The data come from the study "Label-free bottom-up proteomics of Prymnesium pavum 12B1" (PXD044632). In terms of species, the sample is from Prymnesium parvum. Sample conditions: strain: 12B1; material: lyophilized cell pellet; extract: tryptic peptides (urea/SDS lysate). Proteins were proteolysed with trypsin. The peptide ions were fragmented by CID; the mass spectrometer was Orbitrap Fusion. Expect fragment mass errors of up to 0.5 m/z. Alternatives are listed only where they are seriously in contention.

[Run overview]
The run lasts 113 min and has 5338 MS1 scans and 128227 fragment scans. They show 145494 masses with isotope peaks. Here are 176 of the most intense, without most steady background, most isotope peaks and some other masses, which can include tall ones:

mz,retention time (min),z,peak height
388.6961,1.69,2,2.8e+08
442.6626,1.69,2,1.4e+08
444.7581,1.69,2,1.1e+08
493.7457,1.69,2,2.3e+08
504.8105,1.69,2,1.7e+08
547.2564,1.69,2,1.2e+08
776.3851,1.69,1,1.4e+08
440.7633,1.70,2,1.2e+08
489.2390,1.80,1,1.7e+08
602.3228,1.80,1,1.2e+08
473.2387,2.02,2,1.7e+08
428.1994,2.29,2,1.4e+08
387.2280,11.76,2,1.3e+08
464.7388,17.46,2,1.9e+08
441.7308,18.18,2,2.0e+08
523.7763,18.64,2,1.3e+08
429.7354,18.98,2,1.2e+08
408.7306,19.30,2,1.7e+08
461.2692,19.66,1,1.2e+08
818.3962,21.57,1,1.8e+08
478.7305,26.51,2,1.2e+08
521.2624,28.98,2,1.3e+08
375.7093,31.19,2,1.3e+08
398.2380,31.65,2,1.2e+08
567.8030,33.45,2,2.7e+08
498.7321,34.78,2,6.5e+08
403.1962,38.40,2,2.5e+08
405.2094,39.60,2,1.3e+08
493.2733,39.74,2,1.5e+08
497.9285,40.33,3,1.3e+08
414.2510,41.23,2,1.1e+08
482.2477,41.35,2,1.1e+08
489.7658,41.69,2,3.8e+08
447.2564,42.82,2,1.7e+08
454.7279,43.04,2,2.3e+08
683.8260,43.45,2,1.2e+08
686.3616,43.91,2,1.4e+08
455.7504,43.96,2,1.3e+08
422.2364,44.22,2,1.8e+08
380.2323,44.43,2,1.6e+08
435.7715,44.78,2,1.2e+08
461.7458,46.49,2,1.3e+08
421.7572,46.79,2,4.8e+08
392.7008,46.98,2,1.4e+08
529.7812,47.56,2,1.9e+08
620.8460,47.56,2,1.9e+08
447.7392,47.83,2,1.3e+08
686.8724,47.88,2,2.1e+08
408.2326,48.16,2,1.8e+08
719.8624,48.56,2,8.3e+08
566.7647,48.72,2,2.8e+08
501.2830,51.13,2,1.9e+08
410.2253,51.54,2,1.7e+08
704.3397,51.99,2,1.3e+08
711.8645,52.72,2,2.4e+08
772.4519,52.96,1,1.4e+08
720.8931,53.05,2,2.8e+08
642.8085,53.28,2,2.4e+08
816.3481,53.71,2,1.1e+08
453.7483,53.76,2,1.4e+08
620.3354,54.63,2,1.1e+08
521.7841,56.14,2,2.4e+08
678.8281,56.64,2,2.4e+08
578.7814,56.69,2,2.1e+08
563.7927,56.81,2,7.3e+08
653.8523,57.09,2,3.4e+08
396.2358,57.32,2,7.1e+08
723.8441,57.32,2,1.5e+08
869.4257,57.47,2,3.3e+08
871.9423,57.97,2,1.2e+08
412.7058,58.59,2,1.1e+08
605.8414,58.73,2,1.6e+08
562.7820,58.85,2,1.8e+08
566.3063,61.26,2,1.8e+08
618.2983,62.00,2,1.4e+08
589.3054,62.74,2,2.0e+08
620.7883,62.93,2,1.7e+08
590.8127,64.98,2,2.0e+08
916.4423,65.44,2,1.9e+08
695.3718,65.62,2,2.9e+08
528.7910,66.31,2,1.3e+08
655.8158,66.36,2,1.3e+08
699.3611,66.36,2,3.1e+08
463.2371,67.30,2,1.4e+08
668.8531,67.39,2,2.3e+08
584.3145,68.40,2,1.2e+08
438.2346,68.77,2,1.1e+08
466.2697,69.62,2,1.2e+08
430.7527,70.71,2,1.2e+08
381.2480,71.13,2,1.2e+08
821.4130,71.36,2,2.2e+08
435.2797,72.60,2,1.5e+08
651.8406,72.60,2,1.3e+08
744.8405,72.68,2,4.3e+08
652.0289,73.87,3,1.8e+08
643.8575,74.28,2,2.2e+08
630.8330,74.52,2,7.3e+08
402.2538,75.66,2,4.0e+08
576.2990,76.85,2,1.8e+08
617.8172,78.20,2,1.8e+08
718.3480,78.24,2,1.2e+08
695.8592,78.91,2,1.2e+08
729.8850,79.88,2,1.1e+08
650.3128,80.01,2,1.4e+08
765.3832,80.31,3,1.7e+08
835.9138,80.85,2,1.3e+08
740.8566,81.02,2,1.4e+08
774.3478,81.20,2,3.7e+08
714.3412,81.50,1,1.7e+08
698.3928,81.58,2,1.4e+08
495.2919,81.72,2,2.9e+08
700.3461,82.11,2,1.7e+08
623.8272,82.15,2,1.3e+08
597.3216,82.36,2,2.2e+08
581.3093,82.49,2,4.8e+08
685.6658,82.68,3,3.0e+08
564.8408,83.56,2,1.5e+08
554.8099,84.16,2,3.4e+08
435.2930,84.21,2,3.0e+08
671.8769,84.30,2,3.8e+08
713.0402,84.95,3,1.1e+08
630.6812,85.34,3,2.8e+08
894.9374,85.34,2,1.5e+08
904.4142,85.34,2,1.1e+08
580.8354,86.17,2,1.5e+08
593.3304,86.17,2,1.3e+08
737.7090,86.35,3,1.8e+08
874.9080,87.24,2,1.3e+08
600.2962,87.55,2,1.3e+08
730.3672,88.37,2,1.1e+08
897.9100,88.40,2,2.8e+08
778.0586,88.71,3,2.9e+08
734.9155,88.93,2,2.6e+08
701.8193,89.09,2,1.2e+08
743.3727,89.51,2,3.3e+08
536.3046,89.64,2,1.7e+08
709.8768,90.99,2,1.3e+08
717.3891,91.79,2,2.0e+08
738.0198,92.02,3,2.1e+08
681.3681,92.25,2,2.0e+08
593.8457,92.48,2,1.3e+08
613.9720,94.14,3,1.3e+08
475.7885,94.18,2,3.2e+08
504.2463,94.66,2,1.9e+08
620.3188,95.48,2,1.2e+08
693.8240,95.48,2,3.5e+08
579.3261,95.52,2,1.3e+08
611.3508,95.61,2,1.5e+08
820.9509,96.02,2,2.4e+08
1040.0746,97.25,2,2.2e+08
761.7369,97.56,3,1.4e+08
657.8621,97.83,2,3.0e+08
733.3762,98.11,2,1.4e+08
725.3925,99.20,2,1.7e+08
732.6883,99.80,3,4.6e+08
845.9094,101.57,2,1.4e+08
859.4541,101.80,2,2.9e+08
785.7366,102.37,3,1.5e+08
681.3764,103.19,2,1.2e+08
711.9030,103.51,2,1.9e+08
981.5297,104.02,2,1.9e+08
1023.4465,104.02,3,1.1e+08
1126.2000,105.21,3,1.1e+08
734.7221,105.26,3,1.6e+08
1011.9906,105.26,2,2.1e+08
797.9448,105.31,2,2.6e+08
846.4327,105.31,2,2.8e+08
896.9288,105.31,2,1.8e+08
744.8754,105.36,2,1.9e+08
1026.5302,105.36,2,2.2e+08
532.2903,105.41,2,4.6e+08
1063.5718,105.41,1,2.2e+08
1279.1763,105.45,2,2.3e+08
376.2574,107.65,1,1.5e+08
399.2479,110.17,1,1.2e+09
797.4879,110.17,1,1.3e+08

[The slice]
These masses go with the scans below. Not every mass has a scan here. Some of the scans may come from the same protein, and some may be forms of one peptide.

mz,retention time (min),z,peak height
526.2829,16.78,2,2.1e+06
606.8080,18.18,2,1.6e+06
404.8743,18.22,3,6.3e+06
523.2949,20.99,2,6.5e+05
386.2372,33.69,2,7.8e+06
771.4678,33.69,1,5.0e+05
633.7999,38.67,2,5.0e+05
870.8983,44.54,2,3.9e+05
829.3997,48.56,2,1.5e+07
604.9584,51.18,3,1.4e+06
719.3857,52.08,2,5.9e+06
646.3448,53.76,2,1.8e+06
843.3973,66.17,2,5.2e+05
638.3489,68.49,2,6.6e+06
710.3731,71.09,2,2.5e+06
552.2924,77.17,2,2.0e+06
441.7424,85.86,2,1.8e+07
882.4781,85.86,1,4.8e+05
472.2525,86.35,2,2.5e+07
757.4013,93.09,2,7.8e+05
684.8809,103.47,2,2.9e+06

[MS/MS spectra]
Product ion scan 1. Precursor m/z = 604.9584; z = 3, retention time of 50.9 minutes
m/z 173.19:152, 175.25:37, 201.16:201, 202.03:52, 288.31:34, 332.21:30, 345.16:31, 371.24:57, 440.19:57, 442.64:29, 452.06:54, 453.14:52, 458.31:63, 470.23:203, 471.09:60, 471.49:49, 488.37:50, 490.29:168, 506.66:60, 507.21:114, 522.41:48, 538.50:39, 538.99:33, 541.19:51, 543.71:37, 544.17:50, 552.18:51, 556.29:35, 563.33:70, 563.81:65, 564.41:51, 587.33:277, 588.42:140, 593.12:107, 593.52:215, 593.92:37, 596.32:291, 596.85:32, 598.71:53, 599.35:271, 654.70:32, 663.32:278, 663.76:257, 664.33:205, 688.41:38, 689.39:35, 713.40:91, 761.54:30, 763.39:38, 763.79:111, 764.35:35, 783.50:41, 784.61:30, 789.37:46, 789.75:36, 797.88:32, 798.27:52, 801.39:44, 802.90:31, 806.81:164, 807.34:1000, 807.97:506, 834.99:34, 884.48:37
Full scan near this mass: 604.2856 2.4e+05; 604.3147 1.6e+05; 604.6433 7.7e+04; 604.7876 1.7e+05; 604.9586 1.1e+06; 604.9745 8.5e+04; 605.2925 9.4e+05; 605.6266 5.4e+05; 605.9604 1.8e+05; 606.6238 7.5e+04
Matched peaks: 884.48 = y8, 507.21 = y9++ +K, 563.33 = y10++ +I, 663.32 = y12++ +EA, 763.79 = y14++ +TV, 807.34 = y15++ +S, 201.16 = b2 +SI, 488.37 = b5 +STV, 688.41 = b7 +EA, 801.39 = b8 +I, 470.23 = b5-H2O, 173.19 = a2, 471.09 = b5-H2O 13C
Putative IDs:
1. SISTVEAIKEM(ox)GADM(ox)AK - 99%
From: Uncharacterized protein (AB1Y20_005533, A0AB34J6U4)

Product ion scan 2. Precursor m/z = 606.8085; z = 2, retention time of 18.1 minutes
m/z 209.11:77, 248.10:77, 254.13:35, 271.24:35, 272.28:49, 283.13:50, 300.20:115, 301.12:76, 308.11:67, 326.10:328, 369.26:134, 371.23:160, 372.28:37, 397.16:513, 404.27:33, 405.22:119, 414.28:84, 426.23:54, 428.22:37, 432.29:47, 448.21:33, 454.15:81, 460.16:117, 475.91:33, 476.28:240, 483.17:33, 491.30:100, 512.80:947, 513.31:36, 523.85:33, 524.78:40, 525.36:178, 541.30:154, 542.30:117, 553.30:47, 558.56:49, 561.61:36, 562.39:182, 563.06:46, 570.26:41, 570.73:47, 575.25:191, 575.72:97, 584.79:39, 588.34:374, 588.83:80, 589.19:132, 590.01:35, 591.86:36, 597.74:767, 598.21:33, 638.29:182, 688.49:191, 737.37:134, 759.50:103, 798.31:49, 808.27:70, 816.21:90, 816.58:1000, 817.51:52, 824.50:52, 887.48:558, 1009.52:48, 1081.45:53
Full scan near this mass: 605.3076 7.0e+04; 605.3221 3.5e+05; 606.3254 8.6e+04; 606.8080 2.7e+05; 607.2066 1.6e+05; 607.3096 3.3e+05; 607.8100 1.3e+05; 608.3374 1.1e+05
Matched peaks: 405.22 = y5, 476.28 = y6 +A, 575.25 = y7 +V, 688.49 = y8 +I, 759.50 = y9 +A, 816.58 = y10 +G, 887.48 = y11 +A, 512.80 = y12++ +H, 541.30 = y13++ +G, 326.10 = b3 +MGH, 397.16 = b4 +A, 454.15 = b5 +G, 525.36 = b6 +A, 638.29 = b7 +I, 737.37 = b8 +V, 1009.52 = b12, 371.23 = y9-H2O++, 308.11 = b3-H2O, 426.23 = a5, 369.26 = a4 or b8++, 597.74 = precursor-H2O++, 817.51 = y10 13C
Putative IDs:
1. MGHAGAIVAGGSGK - 99%
From: Succinate--CoA ligase [ADP-forming] subunit alpha, mitochondrial (AB1Y20_003995, A0AB34J7W1)

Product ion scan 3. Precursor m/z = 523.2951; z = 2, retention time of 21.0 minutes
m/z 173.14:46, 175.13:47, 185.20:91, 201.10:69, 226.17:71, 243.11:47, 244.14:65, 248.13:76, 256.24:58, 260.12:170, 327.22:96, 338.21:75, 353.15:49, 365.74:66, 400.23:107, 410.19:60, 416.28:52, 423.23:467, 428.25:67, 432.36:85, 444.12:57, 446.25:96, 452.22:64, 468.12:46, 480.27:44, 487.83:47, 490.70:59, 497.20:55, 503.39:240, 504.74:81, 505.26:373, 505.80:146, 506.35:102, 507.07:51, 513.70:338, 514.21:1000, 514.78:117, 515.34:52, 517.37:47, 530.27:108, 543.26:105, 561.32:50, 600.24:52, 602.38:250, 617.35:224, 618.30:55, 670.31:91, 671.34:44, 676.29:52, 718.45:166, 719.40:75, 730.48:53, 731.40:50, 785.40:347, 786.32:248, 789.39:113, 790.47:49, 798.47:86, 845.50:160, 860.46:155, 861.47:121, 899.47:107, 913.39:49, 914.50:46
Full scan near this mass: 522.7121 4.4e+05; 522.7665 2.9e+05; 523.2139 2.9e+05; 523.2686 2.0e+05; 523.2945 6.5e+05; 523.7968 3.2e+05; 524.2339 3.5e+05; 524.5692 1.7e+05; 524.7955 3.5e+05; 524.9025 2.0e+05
Matched peaks: 248.13 = y2 +TK, 432.36 = y4 +AL, 503.39 = y5 +A, 602.38 = y6 +V, 730.48 = y7 +K, 365.74 = y7++, 845.50 = y8 +D, 423.23 = y8++, 487.83 = y9++ +E, 201.10 = b2 +AE, 444.12 = b4 +DK, 543.26 = b5 +V, 798.47 = b8 +AAL, 899.47 = b9 +T, 173.14 = a2, 416.28 = a4, 514.21 = precursor-H2O++
Putative IDs:
1. AEDKVAALTK - 99%
From: Succinate--CoA ligase [ADP-forming] subunit alpha, mitochondrial (AB1Y20_003995, A0AB34J7W1)

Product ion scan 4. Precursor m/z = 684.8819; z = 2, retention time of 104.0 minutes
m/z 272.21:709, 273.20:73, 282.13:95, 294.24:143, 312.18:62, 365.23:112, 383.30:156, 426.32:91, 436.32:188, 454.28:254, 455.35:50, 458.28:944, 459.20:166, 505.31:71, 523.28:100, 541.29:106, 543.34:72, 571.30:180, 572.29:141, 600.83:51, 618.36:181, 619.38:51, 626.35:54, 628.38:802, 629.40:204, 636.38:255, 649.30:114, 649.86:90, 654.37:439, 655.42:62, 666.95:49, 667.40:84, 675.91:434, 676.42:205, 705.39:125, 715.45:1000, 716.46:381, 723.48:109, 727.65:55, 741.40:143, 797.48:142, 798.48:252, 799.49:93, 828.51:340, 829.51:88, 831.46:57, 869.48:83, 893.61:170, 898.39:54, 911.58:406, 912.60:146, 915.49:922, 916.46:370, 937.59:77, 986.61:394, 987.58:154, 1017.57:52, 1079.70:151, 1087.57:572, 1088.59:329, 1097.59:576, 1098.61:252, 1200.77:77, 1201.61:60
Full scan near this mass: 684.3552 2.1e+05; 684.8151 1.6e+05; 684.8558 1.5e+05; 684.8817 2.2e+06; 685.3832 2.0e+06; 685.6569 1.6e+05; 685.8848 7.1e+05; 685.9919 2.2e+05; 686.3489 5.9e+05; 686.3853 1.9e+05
Matched peaks: 272.21 = y2 +PR, 458.28 = y3 +W, 571.30 = y4 +L, 628.38 = y5 +G, 715.45 = y6 +S, 828.51 = y7 +L, 915.49 = y8 +S, 986.61 = y9 +A, 1087.57 = y10 +T, 1200.77 = y11 +I, 600.83 = y11++, 649.30 = y12++ +P, 282.13 = b3 +API, 383.30 = b4 +T, 454.28 = b5 +A, 541.29 = b6 +S, 654.37 = b7 +L, 741.40 = b8 +S, 798.48 = b9 +G, 911.58 = b10 +L, 1097.59 = b11 +W, 365.23 = b4-H2O, 436.32 = b5-H2O, 523.28 = b6-H2O, 636.38 = b7-H2O, 723.48 = b8-H2O, 893.61 = b10-H2O, 1079.70 = b11-H2O, 426.32 = a5, 626.35 = a7, 675.91 = precursor-H2O++, 455.35 = b5 13C, 459.20 = y3 13C, 629.40 = y5 13C, 655.42 = b7 13C, 716.46 = y6 13C, 799.49 = b9 13C, 829.51 = y7 13C, 912.60 = b10 13C, 916.46 = y8 13C, 987.58 = y9 13C, 1088.59 = y10 13C, 1098.61 = b11 13C, 1201.61 = y11 13C
Putative IDs:
1. APITASLSGLWPR - 99%
From: Uncharacterized protein (AB1Y20_005533, A0AB34J6U4)

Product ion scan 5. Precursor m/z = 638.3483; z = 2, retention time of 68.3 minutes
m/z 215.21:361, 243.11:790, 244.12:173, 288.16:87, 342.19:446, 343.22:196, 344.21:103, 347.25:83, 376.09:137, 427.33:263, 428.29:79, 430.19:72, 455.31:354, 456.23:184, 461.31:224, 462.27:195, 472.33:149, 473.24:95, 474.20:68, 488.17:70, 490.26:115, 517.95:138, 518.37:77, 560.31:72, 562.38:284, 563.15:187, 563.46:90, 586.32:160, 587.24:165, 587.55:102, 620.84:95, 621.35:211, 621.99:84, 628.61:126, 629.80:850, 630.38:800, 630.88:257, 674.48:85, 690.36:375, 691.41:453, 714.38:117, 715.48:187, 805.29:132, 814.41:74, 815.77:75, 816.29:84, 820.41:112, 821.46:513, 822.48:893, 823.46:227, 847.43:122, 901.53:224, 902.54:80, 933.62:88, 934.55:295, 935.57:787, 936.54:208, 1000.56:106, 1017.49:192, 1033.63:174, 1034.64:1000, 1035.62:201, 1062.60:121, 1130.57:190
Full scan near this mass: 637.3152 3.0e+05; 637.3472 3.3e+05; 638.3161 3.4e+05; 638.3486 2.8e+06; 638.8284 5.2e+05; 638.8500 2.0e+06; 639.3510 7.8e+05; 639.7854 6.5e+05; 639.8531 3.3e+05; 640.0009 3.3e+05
Matched peaks: 347.25 = y3 +SIK, 461.31 = y4 +N, 562.38 = y5 +T, 690.36 = y6 +Q, 821.46 = y7 +M, 934.55 = y8 +I, 1033.63 = y9 +V, 243.11 = b2 +LE, 342.19 = b3 +V, 455.31 = b4 +I, 586.32 = b5 +M, 714.38 = b6 +Q, 215.21 = a2, 427.33 = a4, 901.53 = a8, 629.80 = precursor-H2O++
Putative IDs:
1. LEVIMQTNSIK - 99%
From: Uncharacterized protein (AB1Y20_005533, A0AB34J6U4)

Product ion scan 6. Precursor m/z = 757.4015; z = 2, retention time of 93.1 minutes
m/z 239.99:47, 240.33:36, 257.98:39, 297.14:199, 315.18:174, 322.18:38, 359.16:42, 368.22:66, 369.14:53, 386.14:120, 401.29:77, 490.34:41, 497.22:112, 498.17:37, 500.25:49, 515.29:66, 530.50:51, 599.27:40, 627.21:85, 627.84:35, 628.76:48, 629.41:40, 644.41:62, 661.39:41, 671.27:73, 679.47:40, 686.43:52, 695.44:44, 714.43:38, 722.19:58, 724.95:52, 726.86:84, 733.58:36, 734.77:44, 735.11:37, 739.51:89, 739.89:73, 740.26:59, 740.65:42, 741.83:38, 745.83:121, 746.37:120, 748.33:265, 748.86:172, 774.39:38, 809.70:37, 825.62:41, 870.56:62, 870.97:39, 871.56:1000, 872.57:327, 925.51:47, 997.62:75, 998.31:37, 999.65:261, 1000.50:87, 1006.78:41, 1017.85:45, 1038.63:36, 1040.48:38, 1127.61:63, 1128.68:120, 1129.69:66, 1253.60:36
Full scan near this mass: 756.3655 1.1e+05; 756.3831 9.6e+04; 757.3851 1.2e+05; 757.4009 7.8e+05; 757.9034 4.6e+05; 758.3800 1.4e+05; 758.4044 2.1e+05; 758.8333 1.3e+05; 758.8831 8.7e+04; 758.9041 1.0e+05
Matched peaks: 401.29 = y3 +ILR, 530.50 = y4 +E, 661.39 = y5 +M, 774.39 = y6 +L, 871.56 = y7 +P, 999.65 = y8 +K, 1128.68 = y9 +E, 679.47 = y12++ +TGA, 315.18 = b3 +(fo)-QTG, 386.14 = b4 +A, 515.29 = b5 +E, 740.26 = b7 +KP, 644.41 = y5-NH3, 297.14 = b3-H2O, 368.22 = b4-H2O, 497.22 = b5-H2O, 748.33 = precursor-H2O++, 872.57 = y7 13C, 1000.50 = y8 13C, 1129.69 = y9 13C
Putative IDs:
1. (fo)-QTGAEKPLMEILR - 85%
2. something unlisted - 15%
From: Uncharacterized protein (AB1Y20_005533, A0AB34J6U4)

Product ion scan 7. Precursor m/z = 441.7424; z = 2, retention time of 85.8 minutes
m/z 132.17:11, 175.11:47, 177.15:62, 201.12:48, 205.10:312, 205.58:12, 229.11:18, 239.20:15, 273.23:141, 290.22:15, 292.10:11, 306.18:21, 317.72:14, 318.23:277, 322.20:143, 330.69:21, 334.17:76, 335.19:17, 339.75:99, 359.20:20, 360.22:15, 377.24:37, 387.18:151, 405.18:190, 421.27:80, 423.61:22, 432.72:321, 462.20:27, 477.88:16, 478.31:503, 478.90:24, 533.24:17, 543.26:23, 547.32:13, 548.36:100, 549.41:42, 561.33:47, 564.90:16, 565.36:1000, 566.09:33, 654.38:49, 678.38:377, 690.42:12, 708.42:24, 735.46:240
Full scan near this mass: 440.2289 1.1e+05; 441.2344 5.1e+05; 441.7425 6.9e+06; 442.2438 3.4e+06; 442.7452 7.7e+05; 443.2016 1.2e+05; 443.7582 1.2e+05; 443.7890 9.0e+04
Matched peaks: 175.11 = y1 +R, 322.20 = y2 +F, 421.27 = y3 +V, 478.31 = y4 +G, 565.36 = y5 +S, 678.38 = y6 +L, 339.75 = y6++, 735.46 = y7 +G, 205.10 = b2 +FG, 318.23 = b3 +L, 405.18 = b4 +S, 462.20 = b5 +G, 561.33 = b6 +V, 708.42 = b7 +F, 548.36 = y5-NH3, 330.69 = y6-H2O++, 359.20 = y7-H2O++, 387.18 = b4-H2O, 543.26 = b6-H2O, 690.42 = b7-H2O, 177.15 = a2, 377.24 = a4, 432.72 = precursor-H2O++, 549.41 = y5-NH3 13C
Putative IDs:
1. FGLSGVFR - 99%
From: Uncharacterized protein (AB1Y20_005533, A0AB34J6U4)

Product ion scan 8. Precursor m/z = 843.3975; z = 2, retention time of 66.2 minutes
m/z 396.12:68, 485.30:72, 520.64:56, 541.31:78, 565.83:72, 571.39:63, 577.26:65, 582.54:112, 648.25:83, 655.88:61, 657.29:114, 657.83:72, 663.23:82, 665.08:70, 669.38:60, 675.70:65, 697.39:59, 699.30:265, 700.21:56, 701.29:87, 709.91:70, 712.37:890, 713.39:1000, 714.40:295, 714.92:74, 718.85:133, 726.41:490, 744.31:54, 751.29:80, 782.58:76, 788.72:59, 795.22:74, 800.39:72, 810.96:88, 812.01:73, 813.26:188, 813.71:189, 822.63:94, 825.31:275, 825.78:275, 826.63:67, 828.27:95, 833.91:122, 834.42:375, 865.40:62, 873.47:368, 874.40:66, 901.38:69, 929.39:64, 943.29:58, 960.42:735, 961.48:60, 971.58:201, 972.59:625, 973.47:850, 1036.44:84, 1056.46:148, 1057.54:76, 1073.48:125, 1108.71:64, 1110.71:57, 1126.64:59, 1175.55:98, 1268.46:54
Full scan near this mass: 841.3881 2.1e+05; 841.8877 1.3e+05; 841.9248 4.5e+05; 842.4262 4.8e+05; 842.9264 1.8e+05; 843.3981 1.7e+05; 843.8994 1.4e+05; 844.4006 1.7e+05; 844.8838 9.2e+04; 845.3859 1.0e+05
Matched peaks: 873.47 = y9, 960.42 = y10 +S, 1073.48 = y11 +L, 751.29 = y15++, 485.30 = b5, 726.41 = b7 +QL, 813.26 = b8 +S, 1268.46 = b13, 1056.46 = y11-NH3, 795.22 = b8-H2O, 834.42 = precursor-H2O++, 874.40 = y9 13C, 961.48 = y10 13C, 1057.54 = y11-NH3 13C
Putative IDs:
1. (fo)-GVNGEQLSPAEASAEAK - 40%
2. something unlisted - 60%
From: Uncharacterized protein (AB1Y20_005533, A0AB34J6U4), if the peptide is right

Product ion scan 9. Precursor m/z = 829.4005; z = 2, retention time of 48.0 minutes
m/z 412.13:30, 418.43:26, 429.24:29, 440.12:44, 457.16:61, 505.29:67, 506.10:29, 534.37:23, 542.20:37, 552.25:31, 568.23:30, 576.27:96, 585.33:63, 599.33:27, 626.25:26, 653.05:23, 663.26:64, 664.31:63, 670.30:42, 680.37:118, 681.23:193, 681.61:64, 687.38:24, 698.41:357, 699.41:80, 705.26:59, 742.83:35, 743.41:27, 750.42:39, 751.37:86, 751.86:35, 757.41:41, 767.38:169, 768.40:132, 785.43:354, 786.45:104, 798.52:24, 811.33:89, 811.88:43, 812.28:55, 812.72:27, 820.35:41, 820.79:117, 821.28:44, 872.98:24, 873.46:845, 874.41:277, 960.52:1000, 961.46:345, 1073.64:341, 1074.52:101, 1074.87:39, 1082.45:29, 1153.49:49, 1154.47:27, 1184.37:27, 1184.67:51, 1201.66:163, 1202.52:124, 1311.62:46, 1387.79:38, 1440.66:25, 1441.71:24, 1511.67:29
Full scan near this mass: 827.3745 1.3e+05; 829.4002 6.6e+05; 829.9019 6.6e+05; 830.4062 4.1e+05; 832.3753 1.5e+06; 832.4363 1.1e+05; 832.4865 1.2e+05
Matched peaks: 505.29 = y5, 576.27 = y6 +A, 705.26 = y7 +E, 873.46 = y9 +PA, 960.52 = y10 +S, 1073.64 = y11 +L, 1201.66 = y12 +Q, 1387.79 = y14 +GE, 751.37 = y15++ +N, 457.16 = b5, 585.33 = b6 +Q, 698.41 = b7 +L, 785.43 = b8 +S, 1082.45 = b11 +PAE, 1153.49 = b12 +A, 1311.62 = b14 +SA, 1440.66 = b15 +E, 1511.67 = b16 +A, 687.38 = y7-H2O, 1184.67 = y12-NH3, 440.12 = b5-NH3, 568.23 = b6-NH3, 680.37 = b7-H2O, 681.23 = b7-NH3, 767.38 = b8-H2O, 429.24 = a5, 670.30 = a7, 757.41 = a8, 506.10 = y5 13C, 699.41 = b7 13C, 786.45 = b8 13C, 874.41 = y9 13C, 961.46 = y10 13C, 1074.52 = y11 13C, 1154.47 = b12 13C, 1202.52 = y12 13C, 1441.71 = b15 13C
Putative IDs:
1. GVNGEQLSPAEASAEAK - 99%
From: Uncharacterized protein (AB1Y20_005533, A0AB34J6U4)

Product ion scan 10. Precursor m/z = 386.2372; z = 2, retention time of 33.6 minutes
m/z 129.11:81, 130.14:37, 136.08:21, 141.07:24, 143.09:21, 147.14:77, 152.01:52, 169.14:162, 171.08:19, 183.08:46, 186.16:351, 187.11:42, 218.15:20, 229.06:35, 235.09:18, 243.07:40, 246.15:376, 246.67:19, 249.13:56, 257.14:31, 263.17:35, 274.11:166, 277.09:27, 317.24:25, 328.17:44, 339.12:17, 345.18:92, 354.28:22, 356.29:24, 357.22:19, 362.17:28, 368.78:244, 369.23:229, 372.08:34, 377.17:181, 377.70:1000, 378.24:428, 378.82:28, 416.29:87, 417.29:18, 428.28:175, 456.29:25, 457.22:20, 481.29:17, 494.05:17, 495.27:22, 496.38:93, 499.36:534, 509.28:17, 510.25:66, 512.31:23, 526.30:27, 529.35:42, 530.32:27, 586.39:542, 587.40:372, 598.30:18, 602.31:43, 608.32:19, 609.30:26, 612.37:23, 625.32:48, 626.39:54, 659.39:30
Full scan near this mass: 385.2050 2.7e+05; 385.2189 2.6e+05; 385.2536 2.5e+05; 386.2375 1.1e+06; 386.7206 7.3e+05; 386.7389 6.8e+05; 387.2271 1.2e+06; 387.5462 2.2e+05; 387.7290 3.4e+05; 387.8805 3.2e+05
Matched peaks: 147.14 = y1 +K, 246.15 = y2 +V, 416.29 = y4 +GI, 529.35 = y5 +I, 586.39 = y6 +G, 186.16 = b2 +GQ, 243.07 = b3 +G, 356.29 = b4 +I, 526.30 = b6 +GI, 625.32 = b7 +V, 129.11 = y1-H2O, 512.31 = y5-NH3, 169.14 = b2-NH3, 328.17 = a4, 377.70 = precursor-H2O++, 417.29 = y4 13C
Putative IDs:
1. GQGIGIVK - 75%
2. something unlisted - 25%
From: Uncharacterized protein (AB1Y20_005533, A0AB34J6U4), if the peptide is right

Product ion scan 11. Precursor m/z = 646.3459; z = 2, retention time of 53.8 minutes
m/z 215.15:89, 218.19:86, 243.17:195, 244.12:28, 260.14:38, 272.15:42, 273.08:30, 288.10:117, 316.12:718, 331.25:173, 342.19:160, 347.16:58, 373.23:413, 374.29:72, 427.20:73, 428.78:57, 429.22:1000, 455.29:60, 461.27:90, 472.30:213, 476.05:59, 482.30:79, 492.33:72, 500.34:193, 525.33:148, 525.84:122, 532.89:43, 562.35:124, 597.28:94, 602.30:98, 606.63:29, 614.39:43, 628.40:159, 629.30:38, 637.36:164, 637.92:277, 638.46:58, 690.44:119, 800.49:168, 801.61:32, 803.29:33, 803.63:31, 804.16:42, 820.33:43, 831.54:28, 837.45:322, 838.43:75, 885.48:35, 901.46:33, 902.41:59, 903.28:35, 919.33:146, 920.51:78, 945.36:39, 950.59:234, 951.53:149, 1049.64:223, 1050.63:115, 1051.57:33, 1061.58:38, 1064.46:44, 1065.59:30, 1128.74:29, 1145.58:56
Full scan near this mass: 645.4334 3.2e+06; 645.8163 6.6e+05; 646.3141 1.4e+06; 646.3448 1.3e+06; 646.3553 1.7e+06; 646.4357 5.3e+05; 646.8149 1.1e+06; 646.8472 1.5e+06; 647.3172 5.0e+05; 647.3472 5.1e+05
Against scan 5, this peptide measures about 16.00 Da heavier. The peaks in common include that scan's b2, b3, b4, y3, y4, y5 and y6. Moved by the same mass: that scan's b5 to 602.30, y7 to 837.45, y8 to 950.59, y9 to 1049.64.
Matched peaks: 260.14 = y2 +IK, 347.16 = y3 +S, 461.27 = y4 +N, 562.35 = y5 +T, 690.44 = y6 +Q, 837.45 = y7 +M(ox), 950.59 = y8 +I, 1049.64 = y9 +V, 525.33 = y9++, 243.17 = b2 +LE, 342.19 = b3 +V, 455.29 = b4 +I, 602.30 = b5 +M(ox), 831.54 = b7 +QT, 945.36 = b8 +N, 1145.58 = b10 +SI, 820.33 = y7-NH3, 1128.74 = b10-NH3, 215.15 = a2, 637.36 = precursor-H2O++, 838.43 = y7 13C, 951.53 = y8 13C, 1050.63 = y9 13C
Putative IDs:
1. LEVIM(ox)QTNSIK - 99%
From: Uncharacterized protein (AB1Y20_005533, A0AB34J6U4)

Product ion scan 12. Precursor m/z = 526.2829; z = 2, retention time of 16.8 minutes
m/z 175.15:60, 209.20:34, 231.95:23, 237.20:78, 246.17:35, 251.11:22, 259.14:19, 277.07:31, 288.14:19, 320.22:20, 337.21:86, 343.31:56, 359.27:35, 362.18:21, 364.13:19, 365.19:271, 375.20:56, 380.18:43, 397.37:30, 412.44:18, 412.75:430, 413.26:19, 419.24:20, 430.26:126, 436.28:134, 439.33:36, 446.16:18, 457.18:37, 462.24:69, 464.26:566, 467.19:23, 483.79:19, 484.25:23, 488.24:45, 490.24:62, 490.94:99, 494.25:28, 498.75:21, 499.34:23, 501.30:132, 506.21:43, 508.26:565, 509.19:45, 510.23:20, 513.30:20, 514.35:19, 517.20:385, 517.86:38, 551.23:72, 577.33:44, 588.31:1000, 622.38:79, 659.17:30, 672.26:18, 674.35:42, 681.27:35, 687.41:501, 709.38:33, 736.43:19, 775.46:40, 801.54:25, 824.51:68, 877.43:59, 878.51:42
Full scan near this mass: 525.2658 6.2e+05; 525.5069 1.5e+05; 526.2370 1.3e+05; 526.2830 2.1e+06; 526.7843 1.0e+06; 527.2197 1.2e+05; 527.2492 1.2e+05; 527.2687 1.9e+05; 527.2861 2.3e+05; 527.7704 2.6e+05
Matched peaks: 175.15 = y1 +R, 246.17 = y2 +A, 343.31 = y3 +P, 430.26 = y4 +S, 501.30 = y5 +A, 588.31 = y6 +S, 687.41 = y7 +V, 824.51 = y8 +H, 412.75 = y8++, 462.24 = y9++ +V, 490.94 = y10++ +G, 365.19 = b4, 464.26 = b5 +V, 551.23 = b6 +S, 622.38 = b7 +A, 709.38 = b8 +S, 877.43 = b10 +PA, 484.25 = y5-NH3, 337.21 = a4, 436.28 = a5, 517.20 = precursor-H2O++, 878.51 = b10 13C
Putative IDs:
1. AGVHVSASPAR - 99%
From: Succinate--CoA ligase [ADP-forming] subunit alpha, mitochondrial (AB1Y20_003995, A0AB34J7W1)

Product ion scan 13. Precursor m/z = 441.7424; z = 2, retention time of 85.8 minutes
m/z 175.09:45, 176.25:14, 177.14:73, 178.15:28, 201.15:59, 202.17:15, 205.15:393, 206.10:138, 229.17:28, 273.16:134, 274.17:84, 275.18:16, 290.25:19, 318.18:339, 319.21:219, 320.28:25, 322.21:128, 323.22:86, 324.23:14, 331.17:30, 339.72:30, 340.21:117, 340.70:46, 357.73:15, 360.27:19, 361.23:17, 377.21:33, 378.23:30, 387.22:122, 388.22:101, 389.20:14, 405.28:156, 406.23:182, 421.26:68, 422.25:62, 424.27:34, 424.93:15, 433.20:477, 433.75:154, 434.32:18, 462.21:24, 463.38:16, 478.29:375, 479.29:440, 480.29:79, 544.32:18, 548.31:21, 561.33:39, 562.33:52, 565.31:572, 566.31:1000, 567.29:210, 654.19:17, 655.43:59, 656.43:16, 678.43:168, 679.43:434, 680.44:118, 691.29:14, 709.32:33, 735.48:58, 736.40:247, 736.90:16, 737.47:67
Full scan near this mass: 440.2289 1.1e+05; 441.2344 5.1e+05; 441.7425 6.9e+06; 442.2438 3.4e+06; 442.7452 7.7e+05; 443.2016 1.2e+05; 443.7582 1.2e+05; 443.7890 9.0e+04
Same precursor as scan 7 and at about the same time. Recurring here: scan 7's y1, y2, y3, y4, y5, y6, y6++ and y7.
Matched peaks: 175.09 = y1 +R, 322.21 = y2 +F, 421.26 = y3 +V, 478.29 = y4 +G, 565.31 = y5 +S, 678.43 = y6 +L, 339.72 = y6++, 735.48 = y7 +G, 205.15 = b2 +FG, 318.18 = b3 +L, 405.28 = b4 +S, 462.21 = b5 +G, 561.33 = b6 +V, 548.31 = y5-NH3, 387.22 = b4-H2O, 177.14 = a2, 377.21 = a4
Putative IDs:
1. FGLSGVFR - 99%
From: Uncharacterized protein (AB1Y20_005533, A0AB34J6U4)

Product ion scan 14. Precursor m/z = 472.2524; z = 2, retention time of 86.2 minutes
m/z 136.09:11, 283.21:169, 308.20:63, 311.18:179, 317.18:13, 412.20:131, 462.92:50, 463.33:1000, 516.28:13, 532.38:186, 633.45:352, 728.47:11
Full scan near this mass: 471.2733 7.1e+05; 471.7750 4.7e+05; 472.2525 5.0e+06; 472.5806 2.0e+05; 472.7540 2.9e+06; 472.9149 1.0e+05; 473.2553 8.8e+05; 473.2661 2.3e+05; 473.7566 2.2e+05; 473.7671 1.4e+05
Matched peaks: 532.38 = y4, 633.45 = y5 +T, 311.18 = b2 +YF, 412.20 = b3 +T, 308.20 = y5-H2O++, 283.21 = a2, 463.33 = precursor-H2O++
Putative IDs:
1. YFTPLFR - 90%
From: Uncharacterized protein (AB1Y20_005533, A0AB34J6U4)

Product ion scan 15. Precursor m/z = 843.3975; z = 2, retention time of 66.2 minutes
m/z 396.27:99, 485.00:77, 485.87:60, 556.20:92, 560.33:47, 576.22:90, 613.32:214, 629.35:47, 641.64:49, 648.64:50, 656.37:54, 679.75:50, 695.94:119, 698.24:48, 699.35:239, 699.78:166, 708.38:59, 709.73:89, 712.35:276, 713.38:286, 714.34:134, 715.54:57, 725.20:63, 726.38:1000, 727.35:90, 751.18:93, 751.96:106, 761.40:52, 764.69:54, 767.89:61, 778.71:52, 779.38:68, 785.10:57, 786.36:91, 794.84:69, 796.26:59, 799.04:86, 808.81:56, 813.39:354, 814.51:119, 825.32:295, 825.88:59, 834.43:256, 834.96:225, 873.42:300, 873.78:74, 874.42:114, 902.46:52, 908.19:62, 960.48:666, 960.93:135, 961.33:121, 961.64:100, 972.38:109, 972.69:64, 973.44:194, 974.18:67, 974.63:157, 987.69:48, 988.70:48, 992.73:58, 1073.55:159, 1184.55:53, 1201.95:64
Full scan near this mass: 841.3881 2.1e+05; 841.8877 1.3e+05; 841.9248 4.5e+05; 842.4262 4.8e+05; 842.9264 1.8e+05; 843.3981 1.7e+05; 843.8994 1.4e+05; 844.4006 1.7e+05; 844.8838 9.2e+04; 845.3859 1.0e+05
Matched peaks: 576.22 = y6, 873.42 = y9 +PAE, 960.48 = y10 +S, 1073.55 = y11 +L, 613.32 = b6, 726.38 = b7 +L, 813.39 = b8 +S, 1184.55 = y12-NH3, 708.38 = b7-H2O, 834.43 = precursor-H2O++, 727.35 = b7 13C, 814.51 = b8 13C
Putative IDs:
1. (fo)-GVNGEQLSPAEASAEAK - 40%
2. something unlisted - 60%
From: Uncharacterized protein (AB1Y20_005533, A0AB34J6U4), if the peptide is right

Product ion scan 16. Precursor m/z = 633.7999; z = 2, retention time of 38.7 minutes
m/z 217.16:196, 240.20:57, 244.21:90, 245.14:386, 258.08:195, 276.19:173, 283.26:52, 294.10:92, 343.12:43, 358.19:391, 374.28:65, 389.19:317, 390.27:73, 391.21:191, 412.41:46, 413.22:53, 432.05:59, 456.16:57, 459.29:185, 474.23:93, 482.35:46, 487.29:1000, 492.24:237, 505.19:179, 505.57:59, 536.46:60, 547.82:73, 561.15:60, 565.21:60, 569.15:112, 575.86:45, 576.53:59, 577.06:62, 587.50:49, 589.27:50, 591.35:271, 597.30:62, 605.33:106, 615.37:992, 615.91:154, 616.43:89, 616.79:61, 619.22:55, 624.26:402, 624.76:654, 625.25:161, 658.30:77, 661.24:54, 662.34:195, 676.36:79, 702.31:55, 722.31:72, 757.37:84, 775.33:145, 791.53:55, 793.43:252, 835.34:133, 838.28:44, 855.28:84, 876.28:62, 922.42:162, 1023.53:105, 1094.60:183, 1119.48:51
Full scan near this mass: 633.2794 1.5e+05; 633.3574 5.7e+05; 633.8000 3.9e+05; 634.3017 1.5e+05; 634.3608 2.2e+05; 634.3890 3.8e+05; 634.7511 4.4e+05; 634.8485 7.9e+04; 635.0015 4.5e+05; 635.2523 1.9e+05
Matched peaks: 391.21 = y3 +SER, 492.24 = y4 +T, 591.35 = y5 +V, 662.34 = y6 +A, 793.43 = y7 +M, 922.42 = y8 +E, 1023.53 = y9 +T, 1094.60 = y10 +A, 547.82 = y10++, 244.21 = b3 +TAA, 474.23 = b5 +TE, 605.33 = b6 +M, 676.36 = b7 +A, 775.33 = b8 +V, 876.28 = b9 +T, 374.28 = y3-NH3, 456.16 = b5-H2O, 658.30 = b7-H2O, 757.37 = b8-H2O, 624.76 = precursor-H2O++
Putative IDs:
1. TAATEMAVTSER - 99%
From: Transporter (AB1Y20_006814, A0AB34J0X7)

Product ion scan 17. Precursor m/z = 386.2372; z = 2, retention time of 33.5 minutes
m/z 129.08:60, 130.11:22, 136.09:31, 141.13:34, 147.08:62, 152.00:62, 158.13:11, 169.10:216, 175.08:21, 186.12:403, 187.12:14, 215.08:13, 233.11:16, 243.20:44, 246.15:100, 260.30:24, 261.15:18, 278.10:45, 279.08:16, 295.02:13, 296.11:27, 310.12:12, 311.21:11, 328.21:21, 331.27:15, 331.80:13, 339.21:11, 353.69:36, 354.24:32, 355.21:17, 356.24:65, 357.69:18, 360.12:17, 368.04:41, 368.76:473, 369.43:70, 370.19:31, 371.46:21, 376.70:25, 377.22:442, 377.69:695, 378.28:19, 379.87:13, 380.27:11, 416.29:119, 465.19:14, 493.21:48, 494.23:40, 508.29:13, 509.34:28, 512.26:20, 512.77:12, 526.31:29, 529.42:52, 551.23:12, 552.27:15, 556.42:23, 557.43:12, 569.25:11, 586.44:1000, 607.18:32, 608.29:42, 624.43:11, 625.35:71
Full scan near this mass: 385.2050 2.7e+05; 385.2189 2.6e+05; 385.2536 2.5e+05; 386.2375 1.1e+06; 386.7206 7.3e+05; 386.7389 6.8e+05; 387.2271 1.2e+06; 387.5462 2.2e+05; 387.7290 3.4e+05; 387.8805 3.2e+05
Matched peaks: 147.08 = y1 +K, 246.15 = y2 +V, 416.29 = y4 +GI, 529.42 = y5 +I, 586.44 = y6 +G, 186.12 = b2 +GQ, 243.20 = b3 +G, 356.24 = b4 +I, 526.31 = b6 +GI, 625.35 = b7 +V, 169.10 = b2-NH3, 509.34 = b6-NH3, 608.29 = b7-NH3, 328.21 = a4, 377.69 = precursor-H2O++
Putative IDs:
1. GQGIGIVK - 90%
From: Uncharacterized protein (AB1Y20_005533, A0AB34J6U4)

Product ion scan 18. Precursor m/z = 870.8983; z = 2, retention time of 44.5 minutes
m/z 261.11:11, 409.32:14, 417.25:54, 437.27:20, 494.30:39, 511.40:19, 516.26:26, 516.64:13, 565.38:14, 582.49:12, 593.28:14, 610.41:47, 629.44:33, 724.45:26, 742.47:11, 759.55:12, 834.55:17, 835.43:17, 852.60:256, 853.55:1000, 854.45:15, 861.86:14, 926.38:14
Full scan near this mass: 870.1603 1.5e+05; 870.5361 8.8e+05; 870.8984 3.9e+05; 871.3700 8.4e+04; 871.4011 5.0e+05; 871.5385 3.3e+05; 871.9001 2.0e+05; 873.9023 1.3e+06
Matched peaks: 516.26 = a5
Putative IDs:
1. TGTFHC(cam)QQAIEYGTK - 60%
2. something unlisted - 40%
From: Succinate--CoA ligase [ADP-forming] subunit alpha, mitochondrial (AB1Y20_003995, A0AB34J7W1), if the peptide is right

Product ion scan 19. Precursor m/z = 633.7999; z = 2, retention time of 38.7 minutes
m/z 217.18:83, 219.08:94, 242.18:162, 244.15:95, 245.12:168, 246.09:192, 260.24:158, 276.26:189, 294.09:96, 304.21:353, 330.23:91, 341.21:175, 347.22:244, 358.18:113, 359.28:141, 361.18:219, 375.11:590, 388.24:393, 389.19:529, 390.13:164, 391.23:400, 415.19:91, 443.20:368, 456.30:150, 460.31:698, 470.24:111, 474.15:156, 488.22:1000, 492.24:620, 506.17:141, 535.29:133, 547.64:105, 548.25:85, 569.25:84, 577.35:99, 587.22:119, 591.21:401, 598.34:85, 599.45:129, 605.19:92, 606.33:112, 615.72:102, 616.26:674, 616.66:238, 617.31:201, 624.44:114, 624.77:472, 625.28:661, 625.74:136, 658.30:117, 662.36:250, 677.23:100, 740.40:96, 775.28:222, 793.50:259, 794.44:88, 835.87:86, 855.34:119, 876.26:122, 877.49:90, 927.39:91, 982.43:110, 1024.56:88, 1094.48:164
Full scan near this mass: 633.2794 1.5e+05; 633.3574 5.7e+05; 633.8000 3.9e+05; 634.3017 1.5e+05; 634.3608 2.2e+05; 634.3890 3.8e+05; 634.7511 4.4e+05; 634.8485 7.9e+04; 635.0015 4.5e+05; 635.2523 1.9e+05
Same precursor as scan 16 and at about the same time. Shared peaks include scan 16's b6, b8, y3, y4, y5, y6, y7 and y10.
Matched peaks: 304.21 = y2 +ER, 391.23 = y3 +S, 492.24 = y4 +T, 591.21 = y5 +V, 662.36 = y6 +A, 793.50 = y7 +M, 1094.48 = y10 +ATE, 244.15 = b3 +TAA, 474.15 = b5 +TE, 605.19 = b6 +M, 775.28 = b8 +AV, 456.30 = b5-H2O, 587.22 = b6-H2O, 658.30 = b7-H2O, 625.28 = precursor-H2O++, 794.44 = y7 13C
Putative IDs:
1. TAATEMAVTSER - 99%
From: Transporter (AB1Y20_006814, A0AB34J0X7)

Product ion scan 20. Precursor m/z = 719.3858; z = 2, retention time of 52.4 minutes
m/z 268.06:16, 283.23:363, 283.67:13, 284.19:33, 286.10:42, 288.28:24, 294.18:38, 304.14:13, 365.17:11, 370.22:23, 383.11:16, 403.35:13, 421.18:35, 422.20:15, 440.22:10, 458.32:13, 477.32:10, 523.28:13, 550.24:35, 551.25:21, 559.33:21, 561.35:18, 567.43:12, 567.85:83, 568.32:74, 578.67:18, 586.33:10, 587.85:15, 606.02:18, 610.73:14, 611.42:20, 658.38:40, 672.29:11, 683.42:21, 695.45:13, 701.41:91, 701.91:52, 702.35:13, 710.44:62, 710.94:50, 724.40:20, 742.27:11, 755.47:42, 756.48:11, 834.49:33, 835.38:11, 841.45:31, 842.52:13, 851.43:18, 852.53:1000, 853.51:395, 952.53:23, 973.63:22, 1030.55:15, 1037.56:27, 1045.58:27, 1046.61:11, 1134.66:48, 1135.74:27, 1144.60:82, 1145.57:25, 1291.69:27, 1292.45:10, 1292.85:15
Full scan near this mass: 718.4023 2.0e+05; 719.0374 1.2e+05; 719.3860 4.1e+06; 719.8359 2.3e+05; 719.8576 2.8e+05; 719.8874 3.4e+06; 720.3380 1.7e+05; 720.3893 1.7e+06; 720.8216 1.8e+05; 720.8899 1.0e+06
Matched peaks: 294.18 = y2 +FK, 561.35 = y5 +PAV, 658.38 = y6 +P, 755.47 = y7 +P, 852.53 = y8 +P, 1037.56 = y10 +GK, 1134.66 = y11 +P, 567.85 = y11++, 611.42 = y12++ +S, 683.42 = b7, 1045.58 = b11, 1144.60 = b12 +V, 834.49 = y8-H2O, 286.10 = b3-H2O, 568.32 = b6-H2O, 710.44 = precursor-H2O++, 756.48 = y7 13C, 835.38 = y8-H2O 13C, 853.51 = y8 13C, 1046.61 = b11 13C, 1135.74 = y11 13C, 1145.57 = b12 13C
Putative IDs:
1. (ac)-SSSPGKPPPPAVFK - 99%
From: Succinate--CoA ligase [ADP-forming] subunit alpha, mitochondrial (AB1Y20_003995, A0AB34J7W1)

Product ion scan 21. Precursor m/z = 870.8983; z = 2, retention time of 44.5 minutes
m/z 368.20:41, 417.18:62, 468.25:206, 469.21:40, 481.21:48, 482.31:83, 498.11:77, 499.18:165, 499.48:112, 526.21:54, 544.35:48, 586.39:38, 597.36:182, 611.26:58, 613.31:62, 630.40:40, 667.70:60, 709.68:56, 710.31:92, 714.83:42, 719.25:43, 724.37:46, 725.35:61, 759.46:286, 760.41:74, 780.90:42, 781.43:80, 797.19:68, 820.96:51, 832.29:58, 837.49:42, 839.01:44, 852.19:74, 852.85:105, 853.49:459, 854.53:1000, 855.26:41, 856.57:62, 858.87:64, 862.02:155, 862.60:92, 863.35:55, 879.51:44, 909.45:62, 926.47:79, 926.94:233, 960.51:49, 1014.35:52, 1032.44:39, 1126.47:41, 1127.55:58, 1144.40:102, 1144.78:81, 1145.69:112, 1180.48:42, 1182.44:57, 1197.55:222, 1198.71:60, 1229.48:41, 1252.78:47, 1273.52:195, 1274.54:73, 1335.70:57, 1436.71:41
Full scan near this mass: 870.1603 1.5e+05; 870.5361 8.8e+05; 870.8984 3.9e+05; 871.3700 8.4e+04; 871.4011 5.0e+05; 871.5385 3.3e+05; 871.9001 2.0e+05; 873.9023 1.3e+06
Matched peaks: 468.25 = y4, 597.36 = y5 +E, 710.31 = y6 +I, 781.43 = y7 +A, 909.45 = y8 +Q, 1197.55 = y10 +C(cam)Q, 544.35 = b5, 832.29 = b7 +C(cam)Q, 960.51 = b8 +Q, 1144.40 = b10 +AI, 1273.52 = b11 +E, 1436.71 = b12 +Y, 1180.48 = y10-NH3, 526.21 = b5-H2O, 1014.35 = b9-NH3, 1126.47 = b10-H2O, 1127.55 = b10-NH3, 862.02 = precursor-H2O++, 469.21 = y4 13C, 1198.71 = y10 13C, 1274.54 = b11 13C
Putative IDs:
1. TGTFHC(cam)QQAIEYGTK - 99%
From: Succinate--CoA ligase [ADP-forming] subunit alpha, mitochondrial (AB1Y20_003995, A0AB34J7W1)

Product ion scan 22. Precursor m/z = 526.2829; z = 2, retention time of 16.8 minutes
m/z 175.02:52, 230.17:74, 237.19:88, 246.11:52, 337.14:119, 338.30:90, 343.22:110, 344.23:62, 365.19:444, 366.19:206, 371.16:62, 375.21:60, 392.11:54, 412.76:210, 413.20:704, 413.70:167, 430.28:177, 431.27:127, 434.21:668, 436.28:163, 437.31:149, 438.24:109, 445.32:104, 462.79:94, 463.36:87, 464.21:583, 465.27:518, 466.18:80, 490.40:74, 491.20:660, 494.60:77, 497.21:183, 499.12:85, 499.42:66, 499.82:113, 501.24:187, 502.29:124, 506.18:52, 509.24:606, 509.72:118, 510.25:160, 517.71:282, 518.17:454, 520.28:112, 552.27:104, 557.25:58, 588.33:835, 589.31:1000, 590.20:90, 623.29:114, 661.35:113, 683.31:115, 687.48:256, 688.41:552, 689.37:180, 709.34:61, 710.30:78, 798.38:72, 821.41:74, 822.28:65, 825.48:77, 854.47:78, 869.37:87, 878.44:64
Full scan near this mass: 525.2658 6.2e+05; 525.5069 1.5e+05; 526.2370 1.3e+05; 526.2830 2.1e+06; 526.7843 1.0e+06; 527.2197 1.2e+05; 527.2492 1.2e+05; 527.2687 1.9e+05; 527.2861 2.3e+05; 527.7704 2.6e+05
Same precursor as scan 12 and at about the same time. Recurring here: that scan's y2, y3, y4, y5, y6, y7, y8++ and y10++.
Matched peaks: 175.02 = y1 +R, 246.11 = y2 +A, 343.22 = y3 +P, 430.28 = y4 +S, 501.24 = y5 +A, 588.33 = y6 +S, 687.48 = y7 +V, 412.76 = y8++ +H, 491.20 = y10++ +GV, 365.19 = b4, 464.21 = b5 +V, 709.34 = b8 +SAS, 337.14 = a4, 436.28 = a5
Putative IDs:
1. AGVHVSASPAR - 99%
From: Succinate--CoA ligase [ADP-forming] subunit alpha, mitochondrial (AB1Y20_003995, A0AB34J7W1)

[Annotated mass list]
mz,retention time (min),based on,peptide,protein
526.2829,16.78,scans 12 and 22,AGVHVSASPAR,"Succinate--CoA ligase [ADP-forming] subunit alpha, mitochondrial (A0AB34J7W1)"
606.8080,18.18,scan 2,MGHAGAIVAGGSGK,"Succinate--CoA ligase [ADP-forming] subunit alpha, mitochondrial (A0AB34J7W1)"
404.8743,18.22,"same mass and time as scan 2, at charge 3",MGHAGAIVAGGSGK,"Succinate--CoA ligase [ADP-forming] subunit alpha, mitochondrial (A0AB34J7W1)"
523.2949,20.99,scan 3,AEDKVAALTK,"Succinate--CoA ligase [ADP-forming] subunit alpha, mitochondrial (A0AB34J7W1)"
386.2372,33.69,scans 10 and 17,GQGIGIVK,Uncharacterized protein (A0AB34J6U4)
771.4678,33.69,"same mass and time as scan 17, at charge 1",GQGIGIVK,Uncharacterized protein (A0AB34J6U4)
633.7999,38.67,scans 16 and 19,TAATEMAVTSER,Transporter (A0AB34J0X7)
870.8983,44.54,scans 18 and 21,TGTFHC(cam)QQAIEYGTK,"Succinate--CoA ligase [ADP-forming] subunit alpha, mitochondrial (A0AB34J7W1)"
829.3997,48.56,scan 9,GVNGEQLSPAEASAEAK,Uncharacterized protein (A0AB34J6U4)
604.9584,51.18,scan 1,SISTVEAIKEM(ox)GADM(ox)AK,Uncharacterized protein (A0AB34J6U4)
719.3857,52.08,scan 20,(ac)-SSSPGKPPPPAVFK,"Succinate--CoA ligase [ADP-forming] subunit alpha, mitochondrial (A0AB34J7W1)"
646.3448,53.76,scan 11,LEVIM(ox)QTNSIK,Uncharacterized protein (A0AB34J6U4)
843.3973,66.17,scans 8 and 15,(fo)-GVNGEQLSPAEASAEAK (only a guess),"Uncharacterized protein (A0AB34J6U4), if the peptide is right"
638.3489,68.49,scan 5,LEVIMQTNSIK,Uncharacterized protein (A0AB34J6U4)
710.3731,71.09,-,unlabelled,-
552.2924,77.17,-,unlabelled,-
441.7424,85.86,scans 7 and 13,FGLSGVFR,Uncharacterized protein (A0AB34J6U4)
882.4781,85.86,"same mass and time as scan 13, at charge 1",FGLSGVFR,Uncharacterized protein (A0AB34J6U4)
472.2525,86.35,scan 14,YFTPLFR,Uncharacterized protein (A0AB34J6U4)
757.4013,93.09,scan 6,(fo)-QTGAEKPLMEILR,Uncharacterized protein (A0AB34J6U4)
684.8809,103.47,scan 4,APITASLSGLWPR,Uncharacterized protein (A0AB34J6U4)

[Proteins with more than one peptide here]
- Scans 1, 4, 5, 6, 7, 9, 11, 13, 14 and 17: 8 peptides of Uncharacterized protein (AB1Y20_005533, A0AB34J6U4). These scans cover residues 53-69, 75-87, 147-159, 165-171, 235-245 and 248-280 of its 311 residues. Scans 8, 10 and 15 may belong here too.
- Scans 2, 3, 12, 20, 21 and 22: 5 peptides of Succinate--CoA ligase [ADP-forming] subunit alpha, mitochondrial (AB1Y20_003995, A0AB34J7W1). These scans cover residues 2-15, 28-42 and 255-289 of its 304 residues. Scan 18 may belong here too.